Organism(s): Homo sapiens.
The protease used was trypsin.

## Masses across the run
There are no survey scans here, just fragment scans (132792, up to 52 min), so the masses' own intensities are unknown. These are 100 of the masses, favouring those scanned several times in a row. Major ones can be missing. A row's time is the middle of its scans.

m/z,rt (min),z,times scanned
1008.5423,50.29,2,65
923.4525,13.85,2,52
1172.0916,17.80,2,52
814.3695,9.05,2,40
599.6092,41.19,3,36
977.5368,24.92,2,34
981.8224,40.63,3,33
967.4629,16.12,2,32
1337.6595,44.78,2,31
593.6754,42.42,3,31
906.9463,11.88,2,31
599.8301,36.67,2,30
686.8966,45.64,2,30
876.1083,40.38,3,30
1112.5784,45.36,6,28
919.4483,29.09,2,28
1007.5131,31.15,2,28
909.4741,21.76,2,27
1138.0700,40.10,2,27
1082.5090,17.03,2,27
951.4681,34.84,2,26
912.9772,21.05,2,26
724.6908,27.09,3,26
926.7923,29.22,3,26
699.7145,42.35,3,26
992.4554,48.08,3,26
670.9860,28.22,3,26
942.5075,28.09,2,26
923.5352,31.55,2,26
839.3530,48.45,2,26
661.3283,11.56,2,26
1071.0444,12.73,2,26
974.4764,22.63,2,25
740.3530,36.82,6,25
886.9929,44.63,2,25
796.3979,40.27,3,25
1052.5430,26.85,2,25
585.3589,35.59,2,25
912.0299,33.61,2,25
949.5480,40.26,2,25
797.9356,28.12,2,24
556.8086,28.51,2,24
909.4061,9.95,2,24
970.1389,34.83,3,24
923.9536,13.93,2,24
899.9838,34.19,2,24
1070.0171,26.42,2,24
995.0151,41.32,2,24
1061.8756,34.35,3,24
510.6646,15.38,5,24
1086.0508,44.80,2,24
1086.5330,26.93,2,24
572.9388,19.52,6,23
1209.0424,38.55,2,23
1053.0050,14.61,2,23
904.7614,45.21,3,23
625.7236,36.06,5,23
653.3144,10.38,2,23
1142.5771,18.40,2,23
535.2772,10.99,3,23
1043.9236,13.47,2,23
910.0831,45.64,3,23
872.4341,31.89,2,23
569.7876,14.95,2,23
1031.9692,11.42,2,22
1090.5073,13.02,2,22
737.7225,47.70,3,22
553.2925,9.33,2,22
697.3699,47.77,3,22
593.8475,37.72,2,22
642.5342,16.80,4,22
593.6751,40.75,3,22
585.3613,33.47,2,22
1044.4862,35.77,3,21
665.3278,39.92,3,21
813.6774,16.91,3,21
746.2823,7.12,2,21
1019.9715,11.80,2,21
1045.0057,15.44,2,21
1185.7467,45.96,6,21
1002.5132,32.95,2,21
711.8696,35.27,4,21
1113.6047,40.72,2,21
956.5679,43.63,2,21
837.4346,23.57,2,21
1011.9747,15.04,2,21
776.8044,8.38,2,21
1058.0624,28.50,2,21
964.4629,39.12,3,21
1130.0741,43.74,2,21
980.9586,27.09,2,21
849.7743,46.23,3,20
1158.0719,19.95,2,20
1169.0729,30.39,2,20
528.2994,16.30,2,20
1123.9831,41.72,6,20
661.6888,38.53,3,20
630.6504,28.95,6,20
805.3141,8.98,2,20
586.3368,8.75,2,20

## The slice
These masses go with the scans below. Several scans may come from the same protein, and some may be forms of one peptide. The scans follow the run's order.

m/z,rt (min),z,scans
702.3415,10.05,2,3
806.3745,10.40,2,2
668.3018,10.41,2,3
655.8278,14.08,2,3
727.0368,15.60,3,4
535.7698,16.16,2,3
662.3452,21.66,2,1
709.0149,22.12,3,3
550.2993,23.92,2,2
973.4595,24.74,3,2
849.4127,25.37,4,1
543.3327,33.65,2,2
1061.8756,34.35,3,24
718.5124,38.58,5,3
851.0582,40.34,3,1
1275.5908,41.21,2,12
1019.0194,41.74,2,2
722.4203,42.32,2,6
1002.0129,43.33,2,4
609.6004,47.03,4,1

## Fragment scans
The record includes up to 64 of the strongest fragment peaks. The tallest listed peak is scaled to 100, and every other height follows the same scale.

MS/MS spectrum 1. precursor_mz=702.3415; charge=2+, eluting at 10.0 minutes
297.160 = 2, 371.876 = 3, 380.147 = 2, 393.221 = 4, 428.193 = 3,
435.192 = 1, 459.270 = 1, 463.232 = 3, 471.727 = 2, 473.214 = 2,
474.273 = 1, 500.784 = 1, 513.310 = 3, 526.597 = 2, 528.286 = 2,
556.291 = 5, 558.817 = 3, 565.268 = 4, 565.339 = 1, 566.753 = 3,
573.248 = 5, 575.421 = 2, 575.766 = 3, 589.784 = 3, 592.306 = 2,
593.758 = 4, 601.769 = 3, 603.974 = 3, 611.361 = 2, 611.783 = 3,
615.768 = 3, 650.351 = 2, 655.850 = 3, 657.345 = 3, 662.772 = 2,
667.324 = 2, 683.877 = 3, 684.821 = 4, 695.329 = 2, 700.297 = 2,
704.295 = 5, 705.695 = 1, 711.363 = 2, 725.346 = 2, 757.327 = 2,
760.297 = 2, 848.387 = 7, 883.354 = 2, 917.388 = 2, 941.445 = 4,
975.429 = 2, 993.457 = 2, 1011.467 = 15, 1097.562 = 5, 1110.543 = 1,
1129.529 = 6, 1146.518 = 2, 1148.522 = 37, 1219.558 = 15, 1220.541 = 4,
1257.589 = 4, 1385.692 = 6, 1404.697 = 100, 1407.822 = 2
Fragment matches:
ion	m/z
b4	393.221
y4	463.232
b5	556.291
b10^2	565.268
y10-NH3^2	601.769
b6-H2O	667.324
y7	848.387
b8	941.445
y8-H2O	993.457
y8	1011.467
b10	1129.529
y9	1148.522
y10	1219.558
b11	1257.589
Putative IDs:
#1 AIAHYEQQMGQK (prob. 99%)
Source protein: Guanylate-binding protein 1 (GBP1, P32455) (or a close relative)

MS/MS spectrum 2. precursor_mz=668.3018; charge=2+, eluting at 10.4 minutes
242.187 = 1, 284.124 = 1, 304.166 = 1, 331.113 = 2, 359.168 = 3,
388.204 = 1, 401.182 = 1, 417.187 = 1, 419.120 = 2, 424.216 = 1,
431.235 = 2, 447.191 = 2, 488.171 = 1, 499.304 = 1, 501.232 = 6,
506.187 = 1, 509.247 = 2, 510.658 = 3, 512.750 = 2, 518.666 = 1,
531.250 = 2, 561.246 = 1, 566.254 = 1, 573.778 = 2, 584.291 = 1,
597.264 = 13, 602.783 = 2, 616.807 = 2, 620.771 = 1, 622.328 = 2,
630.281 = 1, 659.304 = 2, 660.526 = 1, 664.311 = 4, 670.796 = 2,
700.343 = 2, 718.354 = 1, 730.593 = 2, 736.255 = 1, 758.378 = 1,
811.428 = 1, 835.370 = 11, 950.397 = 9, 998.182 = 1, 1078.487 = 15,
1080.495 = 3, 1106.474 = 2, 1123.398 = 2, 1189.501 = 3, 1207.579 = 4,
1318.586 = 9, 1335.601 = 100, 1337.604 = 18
Fragment matches:
ion	m/z
y2	304.166
b5	501.232
y10^2	597.264
prec-H2O^2	659.304
y5	664.311
y7	835.370
y8	950.397
y9	1078.487
prec	1335.601
Putative IDs:
#1 AADKDGNVTC[Carbamidomethyl]ER (prob. 99%)
Source protein: Fascin (FSCN1, Q16658)

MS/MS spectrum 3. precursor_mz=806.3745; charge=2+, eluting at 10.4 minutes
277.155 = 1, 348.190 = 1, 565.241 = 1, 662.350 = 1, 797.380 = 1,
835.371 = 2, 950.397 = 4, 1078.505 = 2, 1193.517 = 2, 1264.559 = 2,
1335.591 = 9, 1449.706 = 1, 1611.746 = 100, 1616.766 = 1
Against scan 2, this peptide measures about 276.15 Da heavier. Recurring here: scan 2's y7, y8 and y9.
Fragment matches:
ion	m/z
b2	277.155
b3	348.190
y4	565.241
b6	662.350
y7	835.371
y8	950.397
y9	1078.505
y10	1193.517
y11	1264.559
y12	1335.591
prec	1611.746
Putative IDs:
#1 YLAADKDGNVTC[Carbamidomethyl]ER (prob. 99%)
Source protein: Fascin (FSCN1, Q16658)

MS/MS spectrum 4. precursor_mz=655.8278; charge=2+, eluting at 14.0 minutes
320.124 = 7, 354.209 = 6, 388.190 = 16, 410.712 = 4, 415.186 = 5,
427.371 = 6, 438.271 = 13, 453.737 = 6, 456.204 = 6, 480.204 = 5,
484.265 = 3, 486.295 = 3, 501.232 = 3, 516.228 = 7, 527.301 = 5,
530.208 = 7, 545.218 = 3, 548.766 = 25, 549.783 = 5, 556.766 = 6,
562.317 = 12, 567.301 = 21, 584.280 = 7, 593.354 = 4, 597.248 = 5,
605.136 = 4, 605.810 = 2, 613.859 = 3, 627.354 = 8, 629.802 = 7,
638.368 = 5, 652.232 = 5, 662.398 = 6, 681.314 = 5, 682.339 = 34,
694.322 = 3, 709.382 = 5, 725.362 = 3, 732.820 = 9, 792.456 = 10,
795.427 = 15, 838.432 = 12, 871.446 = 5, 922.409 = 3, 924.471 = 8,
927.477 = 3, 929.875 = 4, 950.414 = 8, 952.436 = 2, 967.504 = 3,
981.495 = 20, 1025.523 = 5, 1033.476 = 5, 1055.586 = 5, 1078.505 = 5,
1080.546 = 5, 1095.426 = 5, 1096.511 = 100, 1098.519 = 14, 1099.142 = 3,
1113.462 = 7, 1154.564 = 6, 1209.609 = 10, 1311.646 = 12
Fragment matches:
ion	m/z
int LDGE	415.186
y3	438.271
y7-H2O^2	453.737
b5	516.228
y9^2	548.766
y5	682.339
y6	795.427
y7	924.471
y8	981.495
y9-H2O	1078.505
y9	1096.511
y10	1209.609
Putative IDs:
#1 TLDGELDEKYK (prob. 99%)
Source protein: Laminin subunit beta-1 (LAMB1, P07942)

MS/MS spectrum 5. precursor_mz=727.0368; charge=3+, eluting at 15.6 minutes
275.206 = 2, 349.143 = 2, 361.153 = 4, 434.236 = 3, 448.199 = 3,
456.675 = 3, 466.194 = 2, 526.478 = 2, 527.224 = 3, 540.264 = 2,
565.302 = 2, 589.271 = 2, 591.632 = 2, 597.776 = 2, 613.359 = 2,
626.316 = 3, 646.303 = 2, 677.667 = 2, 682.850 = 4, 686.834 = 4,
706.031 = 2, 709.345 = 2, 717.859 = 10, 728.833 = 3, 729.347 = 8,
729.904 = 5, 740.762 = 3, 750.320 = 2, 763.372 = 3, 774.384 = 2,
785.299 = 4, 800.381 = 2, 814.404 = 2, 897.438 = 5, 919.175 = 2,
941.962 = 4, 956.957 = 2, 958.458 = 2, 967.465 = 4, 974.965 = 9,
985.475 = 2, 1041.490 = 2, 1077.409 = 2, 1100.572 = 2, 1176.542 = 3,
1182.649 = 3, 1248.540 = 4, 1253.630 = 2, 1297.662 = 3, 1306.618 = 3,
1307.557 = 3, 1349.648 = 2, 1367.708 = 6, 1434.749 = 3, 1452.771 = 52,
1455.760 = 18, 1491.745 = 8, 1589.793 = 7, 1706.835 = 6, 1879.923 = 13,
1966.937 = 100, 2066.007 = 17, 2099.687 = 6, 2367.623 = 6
Fragment matches:
ion	m/z
y2	275.206
y12-NH3^2	709.345
y12^2	717.859
y18-H2O^2	974.965
y10	1182.649
y11	1297.662
y12	1434.749
y13	1491.745
y17	1879.923
y18	1966.937
y19	2066.007
Putative IDs:
#1 IVSSSDVGHDEYSTQSLVKK (prob. 90%)
Source protein: Spectrin beta chain, non-erythrocytic 1 (SPTBN1, Q01082)

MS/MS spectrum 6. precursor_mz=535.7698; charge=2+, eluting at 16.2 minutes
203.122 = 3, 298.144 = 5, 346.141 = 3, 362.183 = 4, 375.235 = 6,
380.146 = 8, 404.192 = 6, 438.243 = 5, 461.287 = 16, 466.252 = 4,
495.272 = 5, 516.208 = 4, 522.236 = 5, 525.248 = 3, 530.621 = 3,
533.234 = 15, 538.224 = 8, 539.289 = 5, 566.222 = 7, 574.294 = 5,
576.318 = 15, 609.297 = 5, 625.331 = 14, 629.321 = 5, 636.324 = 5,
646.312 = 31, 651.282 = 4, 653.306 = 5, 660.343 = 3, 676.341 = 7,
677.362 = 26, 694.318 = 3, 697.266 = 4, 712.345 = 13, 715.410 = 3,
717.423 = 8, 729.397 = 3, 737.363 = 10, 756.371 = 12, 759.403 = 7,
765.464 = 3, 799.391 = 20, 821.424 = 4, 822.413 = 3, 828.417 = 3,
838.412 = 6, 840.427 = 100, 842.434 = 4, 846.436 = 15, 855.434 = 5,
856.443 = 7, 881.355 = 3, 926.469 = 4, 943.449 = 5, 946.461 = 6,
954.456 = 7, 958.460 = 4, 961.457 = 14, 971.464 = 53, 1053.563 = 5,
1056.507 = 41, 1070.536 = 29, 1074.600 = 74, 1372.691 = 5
Fragment matches:
ion	m/z
a2	203.122
int YTD	380.146
y3	461.287
int YTDW	566.222
y4	576.318
y5-NH3	660.343
y5	677.362
y6-H2O	822.413
y6	840.427
y7	971.464
prec	1070.536
Putative IDs:
#1 VMYTDWKK (prob. 99%)
Source protein: Alpha-1-acid glycoprotein 2 (ORM2, P19652)

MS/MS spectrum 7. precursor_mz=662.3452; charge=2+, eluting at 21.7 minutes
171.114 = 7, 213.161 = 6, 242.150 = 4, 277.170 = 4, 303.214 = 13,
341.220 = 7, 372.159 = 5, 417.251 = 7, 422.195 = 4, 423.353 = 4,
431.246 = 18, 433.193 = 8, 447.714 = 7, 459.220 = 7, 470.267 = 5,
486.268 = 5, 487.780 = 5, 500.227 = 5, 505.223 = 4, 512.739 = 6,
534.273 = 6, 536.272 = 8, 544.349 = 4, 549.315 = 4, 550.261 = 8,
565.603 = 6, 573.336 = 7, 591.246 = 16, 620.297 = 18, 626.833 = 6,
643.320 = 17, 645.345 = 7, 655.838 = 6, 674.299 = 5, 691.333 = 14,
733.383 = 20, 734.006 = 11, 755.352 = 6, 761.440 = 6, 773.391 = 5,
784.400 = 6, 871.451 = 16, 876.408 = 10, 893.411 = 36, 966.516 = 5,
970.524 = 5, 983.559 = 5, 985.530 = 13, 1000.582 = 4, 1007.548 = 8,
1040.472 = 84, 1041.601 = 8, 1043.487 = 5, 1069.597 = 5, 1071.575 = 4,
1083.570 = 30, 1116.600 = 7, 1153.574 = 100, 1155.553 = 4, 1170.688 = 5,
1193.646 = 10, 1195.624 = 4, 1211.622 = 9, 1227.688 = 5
Fragment matches:
ion	m/z
b2	171.114
int VL	213.161
y2	303.214
int LFC[Carbamidomethyl]L	534.273
y5	620.297
y10^2	626.833
y6	733.383
b7-H2O	773.391
y7	893.411
y8	1040.472
y9	1153.574
Putative IDs:
#1 AVLFC[Carbamidomethyl]LSDDKR (prob. 90%)
Source protein: Cofilin-2 (CFL2, Q9Y281)

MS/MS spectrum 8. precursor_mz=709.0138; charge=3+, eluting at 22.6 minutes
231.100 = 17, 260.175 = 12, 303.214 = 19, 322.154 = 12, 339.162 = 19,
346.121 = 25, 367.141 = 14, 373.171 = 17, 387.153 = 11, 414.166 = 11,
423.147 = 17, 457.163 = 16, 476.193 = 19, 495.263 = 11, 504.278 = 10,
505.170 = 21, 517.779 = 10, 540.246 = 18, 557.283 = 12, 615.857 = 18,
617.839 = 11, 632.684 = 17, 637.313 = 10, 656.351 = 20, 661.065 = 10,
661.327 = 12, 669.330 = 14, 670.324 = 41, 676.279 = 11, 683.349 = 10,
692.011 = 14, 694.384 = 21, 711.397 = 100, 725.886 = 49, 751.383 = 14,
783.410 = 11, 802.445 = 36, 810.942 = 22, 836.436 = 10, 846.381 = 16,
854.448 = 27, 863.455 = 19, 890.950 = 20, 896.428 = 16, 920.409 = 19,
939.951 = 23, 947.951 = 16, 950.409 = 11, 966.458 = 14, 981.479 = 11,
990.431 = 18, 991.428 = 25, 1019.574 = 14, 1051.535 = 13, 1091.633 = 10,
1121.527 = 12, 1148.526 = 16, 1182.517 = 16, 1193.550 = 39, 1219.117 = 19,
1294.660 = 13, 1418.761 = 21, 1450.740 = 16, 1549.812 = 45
Fragment matches:
ion	m/z
b2	231.100
y2	303.214
int NC[Carbamidomethyl]A	346.121
b4	505.170
y12^2	669.330
y13^2	725.886
y5	751.383
y15^2	810.942
y16^2	890.950
y17^2	947.951
y8	1051.535
y13	1450.740
y14	1549.812
Putative IDs:
#1 TENC[Carbamidomethyl]AVLSGAAN[Deamidated]GKWFDKR (prob. 85%)
Source protein: Tetranectin (CLEC3B, P05452)

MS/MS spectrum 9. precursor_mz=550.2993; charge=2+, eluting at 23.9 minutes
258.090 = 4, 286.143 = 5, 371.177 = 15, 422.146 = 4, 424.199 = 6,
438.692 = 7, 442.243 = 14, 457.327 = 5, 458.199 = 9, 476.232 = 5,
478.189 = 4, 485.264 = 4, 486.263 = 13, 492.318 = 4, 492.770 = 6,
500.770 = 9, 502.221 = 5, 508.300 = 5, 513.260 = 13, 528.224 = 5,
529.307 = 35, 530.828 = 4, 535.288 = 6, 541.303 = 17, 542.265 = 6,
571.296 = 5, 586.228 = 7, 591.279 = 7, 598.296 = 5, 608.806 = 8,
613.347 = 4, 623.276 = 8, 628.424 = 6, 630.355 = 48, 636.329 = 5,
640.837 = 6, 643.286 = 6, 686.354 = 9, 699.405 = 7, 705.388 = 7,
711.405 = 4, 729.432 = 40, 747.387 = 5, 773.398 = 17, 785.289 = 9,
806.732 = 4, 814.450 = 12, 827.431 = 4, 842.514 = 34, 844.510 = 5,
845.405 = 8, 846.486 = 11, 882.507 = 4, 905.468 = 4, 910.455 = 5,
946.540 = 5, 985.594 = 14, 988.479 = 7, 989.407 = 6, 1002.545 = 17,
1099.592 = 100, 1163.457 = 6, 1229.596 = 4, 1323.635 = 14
Fragment matches:
ion	m/z
b2	258.090
b3	371.177
y9-H2O^2	492.770
y5	529.307
prec-H2O^2	541.303
b5	571.296
y6	630.355
y7-H2O	711.405
y7	729.432
y8	842.514
y9	1002.545
prec	1099.592
Putative IDs:
#1 PC[Carbamidomethyl]LVTPVTGR (prob. 99%)
Source protein: Filamin-B (FLNB, O75369)

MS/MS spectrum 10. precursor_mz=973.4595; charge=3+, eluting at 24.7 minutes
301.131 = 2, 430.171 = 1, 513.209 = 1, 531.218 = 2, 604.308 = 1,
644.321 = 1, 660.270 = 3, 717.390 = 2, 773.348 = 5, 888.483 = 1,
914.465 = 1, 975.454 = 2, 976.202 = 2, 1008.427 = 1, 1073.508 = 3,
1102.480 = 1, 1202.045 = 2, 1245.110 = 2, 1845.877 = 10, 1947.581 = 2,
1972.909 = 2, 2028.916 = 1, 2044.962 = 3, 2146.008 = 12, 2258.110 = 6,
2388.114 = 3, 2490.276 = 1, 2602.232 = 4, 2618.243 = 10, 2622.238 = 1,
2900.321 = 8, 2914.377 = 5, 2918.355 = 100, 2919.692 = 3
Fragment matches:
ion	m/z
b2	301.131
b3	430.171
b4-H2O	513.209
b4	531.218
y7	604.308
b5	660.270
y8	717.390
b6	773.348
b9	1073.508
y25^2	1245.110
y19	1845.877
y21	2044.962
y22	2146.008
y24	2388.114
y26	2618.243
prec	2918.355
Putative IDs:
#1 NWETEITAQPDGGKTENC[Carbamidomethyl]AVLSGAANGK (prob. 90%)
Source protein: Tetranectin (CLEC3B, P05452)

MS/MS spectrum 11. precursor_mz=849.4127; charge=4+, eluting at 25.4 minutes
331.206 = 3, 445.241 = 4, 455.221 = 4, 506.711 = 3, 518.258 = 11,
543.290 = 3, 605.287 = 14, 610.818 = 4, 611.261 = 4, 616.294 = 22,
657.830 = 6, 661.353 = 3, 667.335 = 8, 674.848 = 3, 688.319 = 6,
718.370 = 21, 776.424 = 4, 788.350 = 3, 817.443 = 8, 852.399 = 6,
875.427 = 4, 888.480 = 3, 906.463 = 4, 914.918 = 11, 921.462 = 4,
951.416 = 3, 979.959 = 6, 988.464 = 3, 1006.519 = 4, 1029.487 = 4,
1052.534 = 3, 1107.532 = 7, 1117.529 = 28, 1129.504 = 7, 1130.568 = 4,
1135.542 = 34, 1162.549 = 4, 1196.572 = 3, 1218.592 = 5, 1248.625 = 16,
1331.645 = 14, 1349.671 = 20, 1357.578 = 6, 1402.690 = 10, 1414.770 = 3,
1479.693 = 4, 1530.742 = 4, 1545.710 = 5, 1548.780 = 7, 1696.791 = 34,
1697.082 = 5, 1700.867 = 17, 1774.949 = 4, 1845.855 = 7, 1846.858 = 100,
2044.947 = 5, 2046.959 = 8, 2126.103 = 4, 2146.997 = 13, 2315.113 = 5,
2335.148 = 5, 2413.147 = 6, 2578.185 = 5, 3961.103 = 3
Fragment matches:
ion	m/z
y6	518.258
y7	605.287
y19^3	616.294
y14-NH3^2	688.319
y8	718.370
b6	776.424
y9	817.443
y10	888.480
y19-H2O^2	914.918
b8	1006.519
b19^2	1052.534
b9-H2O	1117.529
y23^2	1130.568
b9	1135.542
y12	1162.549
b10	1248.625
b11-H2O	1331.645
b11	1349.671
b12-H2O	1402.690
b13-H2O	1530.742
b13	1548.780
y19	1846.858
y22	2146.997
b23	2578.185
Putative IDs:
#1 IAYKNWETEITAQPDGGKTENC[Carbamidomethyl]AVLSGAAN[Deamidated]GK (prob. 80%)
Source protein: Tetranectin (CLEC3B, P05452), if the peptide is right

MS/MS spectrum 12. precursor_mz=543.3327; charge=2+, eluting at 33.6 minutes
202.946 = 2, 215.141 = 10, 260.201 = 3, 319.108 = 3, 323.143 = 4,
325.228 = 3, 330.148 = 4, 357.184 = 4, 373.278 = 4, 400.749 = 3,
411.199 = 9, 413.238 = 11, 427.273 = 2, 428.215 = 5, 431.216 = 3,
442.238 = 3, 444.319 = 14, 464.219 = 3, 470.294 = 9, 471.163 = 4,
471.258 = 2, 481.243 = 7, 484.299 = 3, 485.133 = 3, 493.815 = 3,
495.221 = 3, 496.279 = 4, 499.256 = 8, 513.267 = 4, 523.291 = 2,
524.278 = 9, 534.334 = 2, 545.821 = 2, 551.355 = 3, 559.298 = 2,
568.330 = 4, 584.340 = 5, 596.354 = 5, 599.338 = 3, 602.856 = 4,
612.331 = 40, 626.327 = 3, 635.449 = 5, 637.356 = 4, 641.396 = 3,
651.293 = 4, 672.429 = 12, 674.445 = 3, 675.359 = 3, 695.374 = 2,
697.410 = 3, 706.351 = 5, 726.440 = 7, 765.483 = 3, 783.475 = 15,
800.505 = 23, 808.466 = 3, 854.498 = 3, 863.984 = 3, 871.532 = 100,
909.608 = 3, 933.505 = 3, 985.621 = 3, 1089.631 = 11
Fragment matches:
ion	m/z
b2	215.141
y2	260.201
y3	373.278
y7^2	400.749
int EVAL	413.238
int AQEV	428.215
y4	444.319
y9-NH3^2	484.299
prec-H2O^2	534.334
y6	672.429
b7-H2O	695.374
y7-NH3	783.475
b8-H2O	808.466
y8-NH3	854.498
y8	871.532
Putative IDs:
#1 TLAQEVALLK (prob. 99%)
Source protein: Tetranectin (CLEC3B, P05452)

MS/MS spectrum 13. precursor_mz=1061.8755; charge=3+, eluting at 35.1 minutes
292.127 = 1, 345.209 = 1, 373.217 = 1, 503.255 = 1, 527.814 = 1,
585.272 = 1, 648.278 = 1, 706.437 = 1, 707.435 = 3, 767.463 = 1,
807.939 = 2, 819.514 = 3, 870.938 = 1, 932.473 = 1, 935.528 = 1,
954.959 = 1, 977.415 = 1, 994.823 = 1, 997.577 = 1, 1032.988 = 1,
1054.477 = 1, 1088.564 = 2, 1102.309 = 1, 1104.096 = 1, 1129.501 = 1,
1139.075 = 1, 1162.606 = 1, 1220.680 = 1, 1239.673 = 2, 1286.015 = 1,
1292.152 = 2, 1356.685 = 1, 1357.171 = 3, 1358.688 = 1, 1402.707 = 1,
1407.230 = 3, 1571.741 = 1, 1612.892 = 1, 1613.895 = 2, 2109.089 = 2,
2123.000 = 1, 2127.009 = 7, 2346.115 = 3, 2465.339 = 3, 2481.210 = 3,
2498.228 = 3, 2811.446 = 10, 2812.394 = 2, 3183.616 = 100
Fragment matches:
ion	m/z
y6-NH3^2	345.209
y6	706.437
y7	819.514
b10	977.415
y20^2	1104.096
y11	1239.673
y25^2	1356.685
b16	1571.741
y14	1612.892
y14 13C	1613.895
y26	2811.446
prec	3183.616
Putative IDs:
#1 TTGIVMDSGDGVTHTVPIYEGYALPHAILR (prob. 60%)
Source protein: Actin, cytoplasmic 2 (ACTG1, P63261) (or a close relative), if the peptide is right

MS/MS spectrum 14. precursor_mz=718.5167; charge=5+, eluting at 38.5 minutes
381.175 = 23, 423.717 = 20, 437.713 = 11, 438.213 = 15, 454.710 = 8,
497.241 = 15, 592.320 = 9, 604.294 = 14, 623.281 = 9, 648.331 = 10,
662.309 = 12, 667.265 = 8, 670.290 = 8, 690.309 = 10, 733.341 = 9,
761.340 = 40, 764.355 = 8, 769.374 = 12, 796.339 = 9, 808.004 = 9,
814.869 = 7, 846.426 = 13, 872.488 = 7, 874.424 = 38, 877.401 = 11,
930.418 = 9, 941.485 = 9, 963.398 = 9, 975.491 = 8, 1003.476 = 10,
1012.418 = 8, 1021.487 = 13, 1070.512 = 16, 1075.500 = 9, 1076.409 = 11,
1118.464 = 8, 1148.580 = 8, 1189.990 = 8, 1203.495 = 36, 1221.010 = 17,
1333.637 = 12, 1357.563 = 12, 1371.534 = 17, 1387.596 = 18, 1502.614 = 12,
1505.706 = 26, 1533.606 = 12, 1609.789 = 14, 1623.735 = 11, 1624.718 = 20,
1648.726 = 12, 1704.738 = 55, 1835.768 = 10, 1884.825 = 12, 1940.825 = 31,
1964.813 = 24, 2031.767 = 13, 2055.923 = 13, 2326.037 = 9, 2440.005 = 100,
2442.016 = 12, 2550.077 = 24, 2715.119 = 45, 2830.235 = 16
Fragment matches: none made
Putative IDs: unassigned

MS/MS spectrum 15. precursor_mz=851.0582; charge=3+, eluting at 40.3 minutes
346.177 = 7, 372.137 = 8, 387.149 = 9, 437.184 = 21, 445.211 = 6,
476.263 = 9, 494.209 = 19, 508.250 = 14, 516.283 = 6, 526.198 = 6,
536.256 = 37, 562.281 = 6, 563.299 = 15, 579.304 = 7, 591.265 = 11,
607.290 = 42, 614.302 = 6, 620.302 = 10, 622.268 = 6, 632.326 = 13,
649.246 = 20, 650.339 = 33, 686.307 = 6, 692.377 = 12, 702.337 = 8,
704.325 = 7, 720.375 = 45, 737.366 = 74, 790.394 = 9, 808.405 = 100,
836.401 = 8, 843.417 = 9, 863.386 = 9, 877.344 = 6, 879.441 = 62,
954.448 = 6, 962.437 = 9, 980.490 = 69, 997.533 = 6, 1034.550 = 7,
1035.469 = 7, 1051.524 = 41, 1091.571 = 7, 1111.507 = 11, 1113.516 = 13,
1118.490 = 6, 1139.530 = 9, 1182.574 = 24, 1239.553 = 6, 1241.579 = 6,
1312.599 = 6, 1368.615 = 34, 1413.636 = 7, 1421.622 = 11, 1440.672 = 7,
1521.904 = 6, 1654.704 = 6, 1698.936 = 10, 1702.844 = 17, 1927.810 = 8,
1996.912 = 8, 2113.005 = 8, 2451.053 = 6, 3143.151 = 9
Fragment matches:
ion	m/z
int EQE	387.149
b3	437.184
int C[Carbamidomethyl]YVA	494.209
b4	536.256
y5	563.299
b5	607.290
y6-H2O	632.326
y6	650.339
a6	692.377
b6	720.375
y7	737.366
y8-H2O	790.394
y8	808.405
y9	879.441
y10	980.490
y11	1051.524
b9	1111.507
y12	1182.574
b11	1368.615
b14-NH3	1654.704
y19-H2O	1996.912
Putative IDs:
#1 LC[Carbamidomethyl]YVALDFEQEMATAASSSSLEK selected as M+1 (prob. 55%)
#2 LC[Carbamidomethyl]YVALDFEQ[Deamidated]EMATAASSSSLEK (prob. 25%)
Deamidation and a 13C precursor both add about 1 Da.
Source protein: Actin, cytoplasmic 2 (ACTG1, P63261) (or a close relative), if the peptide is right

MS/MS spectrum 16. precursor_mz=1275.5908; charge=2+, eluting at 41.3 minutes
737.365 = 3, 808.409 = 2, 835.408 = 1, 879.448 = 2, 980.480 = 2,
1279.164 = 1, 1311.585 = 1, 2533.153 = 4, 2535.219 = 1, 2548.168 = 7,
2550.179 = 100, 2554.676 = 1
Fragment matches:
ion	m/z
y7	737.365
y8	808.409
b7	835.408
y9	879.448
y10	980.480
y13	1311.585
prec	2550.179
Putative IDs:
#1 LC[Carbamidomethyl]YVALDFEQEMATAASSSSLEK (prob. 90%)
Source protein: Actin, cytoplasmic 2 (ACTG1, P63261) (or a close relative)

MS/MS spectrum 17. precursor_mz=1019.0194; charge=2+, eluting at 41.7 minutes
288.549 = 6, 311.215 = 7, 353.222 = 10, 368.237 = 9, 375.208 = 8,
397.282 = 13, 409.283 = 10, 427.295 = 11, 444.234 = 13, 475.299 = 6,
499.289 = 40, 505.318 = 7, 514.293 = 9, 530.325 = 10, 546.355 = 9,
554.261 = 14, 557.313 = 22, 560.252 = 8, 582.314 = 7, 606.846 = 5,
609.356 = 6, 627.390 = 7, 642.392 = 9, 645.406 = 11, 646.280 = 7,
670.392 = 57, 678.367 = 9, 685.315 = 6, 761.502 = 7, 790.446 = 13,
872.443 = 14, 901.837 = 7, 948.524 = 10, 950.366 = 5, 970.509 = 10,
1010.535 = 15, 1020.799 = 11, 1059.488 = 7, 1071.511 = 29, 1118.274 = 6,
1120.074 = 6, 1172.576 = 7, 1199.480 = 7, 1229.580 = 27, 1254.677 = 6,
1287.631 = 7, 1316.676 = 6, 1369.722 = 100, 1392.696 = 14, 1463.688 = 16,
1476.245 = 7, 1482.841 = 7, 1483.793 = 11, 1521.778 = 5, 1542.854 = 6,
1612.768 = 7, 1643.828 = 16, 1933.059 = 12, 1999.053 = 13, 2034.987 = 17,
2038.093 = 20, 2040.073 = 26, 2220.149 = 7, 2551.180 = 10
Fragment matches:
ion	m/z
y3	375.208
b4-H2O	409.283
b4	427.295
b6-H2O	627.390
b6	645.406
b7-H2O	790.446
b9-H2O	948.524
y9	1071.511
y10	1172.576
y11	1229.580
y13	1463.688
Putative IDs:
#1 LLTVFAYGTYADYLAEAR (prob. 90%)
Source protein: COP9 signalosome complex subunit 7a (COPS7A, Q9UBW8)

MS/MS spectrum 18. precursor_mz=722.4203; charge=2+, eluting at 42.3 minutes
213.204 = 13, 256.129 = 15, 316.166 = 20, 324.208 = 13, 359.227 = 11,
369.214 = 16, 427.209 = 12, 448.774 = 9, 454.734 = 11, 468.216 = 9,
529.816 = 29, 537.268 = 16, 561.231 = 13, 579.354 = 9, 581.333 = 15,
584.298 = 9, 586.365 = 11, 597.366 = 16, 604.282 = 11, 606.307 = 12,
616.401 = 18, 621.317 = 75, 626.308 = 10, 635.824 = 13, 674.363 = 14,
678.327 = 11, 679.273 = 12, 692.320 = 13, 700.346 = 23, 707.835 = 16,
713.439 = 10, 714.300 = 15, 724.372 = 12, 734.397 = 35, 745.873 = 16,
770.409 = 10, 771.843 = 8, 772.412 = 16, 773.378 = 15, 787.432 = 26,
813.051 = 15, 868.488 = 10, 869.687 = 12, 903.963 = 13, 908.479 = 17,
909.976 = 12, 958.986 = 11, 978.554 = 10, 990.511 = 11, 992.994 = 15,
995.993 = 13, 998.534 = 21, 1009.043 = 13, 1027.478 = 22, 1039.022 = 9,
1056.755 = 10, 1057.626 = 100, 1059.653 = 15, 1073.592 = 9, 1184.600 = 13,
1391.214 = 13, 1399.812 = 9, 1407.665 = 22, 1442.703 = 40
Fragment matches:
ion	m/z
b3-H2O	256.129
b4-H2O	369.214
b6-H2O	579.354
b6	597.366
y4-NH3	604.282
y4	621.317
y5	734.397
y8	1057.626
Putative IDs:
#1 VSSLPLLLPYWR (prob. 90%)
Source protein: Isoamyl acetate-hydrolyzing esterase 1 homolog (IAH1, Q2TAA2)

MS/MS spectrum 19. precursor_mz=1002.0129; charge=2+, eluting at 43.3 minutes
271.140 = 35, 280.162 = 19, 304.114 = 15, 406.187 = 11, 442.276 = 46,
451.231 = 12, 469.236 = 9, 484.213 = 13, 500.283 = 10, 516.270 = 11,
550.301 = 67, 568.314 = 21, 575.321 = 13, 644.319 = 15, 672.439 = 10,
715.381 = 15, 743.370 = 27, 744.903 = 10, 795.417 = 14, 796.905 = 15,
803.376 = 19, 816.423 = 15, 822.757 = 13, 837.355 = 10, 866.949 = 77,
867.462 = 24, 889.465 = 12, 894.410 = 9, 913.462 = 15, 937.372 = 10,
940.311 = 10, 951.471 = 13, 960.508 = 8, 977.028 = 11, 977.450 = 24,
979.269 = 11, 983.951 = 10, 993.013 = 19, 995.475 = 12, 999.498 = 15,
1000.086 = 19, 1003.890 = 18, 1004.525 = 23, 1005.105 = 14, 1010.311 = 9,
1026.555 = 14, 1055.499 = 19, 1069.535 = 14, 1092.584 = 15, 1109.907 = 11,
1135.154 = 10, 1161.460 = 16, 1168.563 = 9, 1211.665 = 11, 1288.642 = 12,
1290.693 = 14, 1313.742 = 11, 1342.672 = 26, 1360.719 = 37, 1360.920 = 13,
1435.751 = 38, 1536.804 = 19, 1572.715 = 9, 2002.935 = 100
Fragment matches:
ion	m/z
b2	271.140
y4	442.276
b4-H2O	451.231
b4	469.236
b5-H2O	550.301
b5	568.314
b6	715.381
y7	743.370
y16^2	866.949
y9	913.462
prec-H2O^2	993.013
y10	1026.555
y12	1288.642
Putative IDs:
#1 [Carbamidomethyl]-VNPTVFFDIAVDGEPLGR (prob. 40%)
Source protein: Peptidyl-prolyl cis-trans isomerase A (PPIA, P62937), if the peptide is right

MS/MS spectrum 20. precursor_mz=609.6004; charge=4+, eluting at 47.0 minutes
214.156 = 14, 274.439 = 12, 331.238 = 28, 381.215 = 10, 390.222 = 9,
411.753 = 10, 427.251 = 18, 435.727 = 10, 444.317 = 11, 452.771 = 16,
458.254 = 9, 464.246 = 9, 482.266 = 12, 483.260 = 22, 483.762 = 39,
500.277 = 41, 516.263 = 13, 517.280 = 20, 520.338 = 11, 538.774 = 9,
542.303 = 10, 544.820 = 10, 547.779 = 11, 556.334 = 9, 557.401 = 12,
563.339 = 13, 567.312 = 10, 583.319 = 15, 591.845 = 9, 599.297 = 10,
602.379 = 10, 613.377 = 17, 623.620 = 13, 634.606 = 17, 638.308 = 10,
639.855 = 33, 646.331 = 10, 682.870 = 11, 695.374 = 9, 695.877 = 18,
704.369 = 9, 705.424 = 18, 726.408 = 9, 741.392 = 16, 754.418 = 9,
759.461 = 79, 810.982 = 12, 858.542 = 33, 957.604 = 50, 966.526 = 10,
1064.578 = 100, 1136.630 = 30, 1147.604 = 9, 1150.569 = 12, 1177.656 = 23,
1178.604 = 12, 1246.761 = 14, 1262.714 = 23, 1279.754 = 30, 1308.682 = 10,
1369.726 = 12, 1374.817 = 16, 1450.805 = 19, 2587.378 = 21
Fragment matches:
ion	m/z
y3	331.238
b7-H2O^2	381.215
b7^2	390.222
y4	444.317
b9^2	483.260
y5	557.401
b12^2	639.855
b13-H2O^2	695.374
b13-NH3^2	695.877
b13^2	704.369
y7	759.461
y8	858.542
y9	957.604
b10	1064.578
b22-NH3^2	1136.630
b11	1177.656
Putative IDs:
#1 TKVHAELADVLTEAVVDSILAIK (prob. 99%)
Source protein: T-complex protein 1 subunit zeta (CCT6A, P40227)

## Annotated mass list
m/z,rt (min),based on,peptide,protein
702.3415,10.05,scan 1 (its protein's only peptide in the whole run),AIAHYEQQMGQK,GBP1 (or a close relative) (rests on one peptide)
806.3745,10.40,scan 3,YLAADKDGNVTC[Carbamidomethyl]ER,FSCN1
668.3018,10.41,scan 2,AADKDGNVTC[Carbamidomethyl]ER,FSCN1
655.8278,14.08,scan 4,TLDGELDEKYK,LAMB1
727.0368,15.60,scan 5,IVSSSDVGHDEYSTQSLVKK,SPTBN1
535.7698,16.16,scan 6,VMYTDWKK,ORM2
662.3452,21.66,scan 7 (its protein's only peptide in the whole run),AVLFC[Carbamidomethyl]LSDDKR,CFL2 (rests on one peptide)
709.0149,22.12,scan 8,TENC[Carbamidomethyl]AVLSGAAN[Deamidated]GKWFDKR,CLEC3B
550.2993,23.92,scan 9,PC[Carbamidomethyl]LVTPVTGR,FLNB
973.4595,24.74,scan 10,NWETEITAQPDGGKTENC[Carbamidomethyl]AVLSGAANGK,CLEC3B
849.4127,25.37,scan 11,IAYKNWETEITAQPDGGKTENC[Carbamidomethyl]AVLSGAAN[Deamidated]GK (uncertain),"CLEC3B, if the peptide is right"
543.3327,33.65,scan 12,TLAQEVALLK,CLEC3B
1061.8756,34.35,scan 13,TTGIVMDSGDGVTHTVPIYEGYALPHAILR (uncertain),"ACTG1 (or a close relative), if the peptide is right"
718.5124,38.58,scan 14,unlabelled,-
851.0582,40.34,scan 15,LC[Carbamidomethyl]YVALDFEQEMATAASSSSLEK selected as M+1 (uncertain),"ACTG1 (or a close relative), if the peptide is right"
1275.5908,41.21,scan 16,LC[Carbamidomethyl]YVALDFEQEMATAASSSSLEK,ACTG1 (or a close relative)
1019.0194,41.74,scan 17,LLTVFAYGTYADYLAEAR,COPS7A
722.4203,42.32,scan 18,VSSLPLLLPYWR,IAH1
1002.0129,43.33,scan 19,[Carbamidomethyl]-VNPTVFFDIAVDGEPLGR (only a guess),"PPIA, if the peptide is right"
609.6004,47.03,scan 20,TKVHAELADVLTEAVVDSILAIK,CCT6A

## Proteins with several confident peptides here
- Scans 2 and 3: 2 peptides of Fascin (FSCN1, Q16658). These scans cover residues 69-82 of its 493 residues.
- Scans 8, 10 and 12: 3 peptides of Tetranectin (CLEC3B, P05452). These scans cover residues 53-62 and 156-188 of its 202 residues. Scan 11 may belong here too.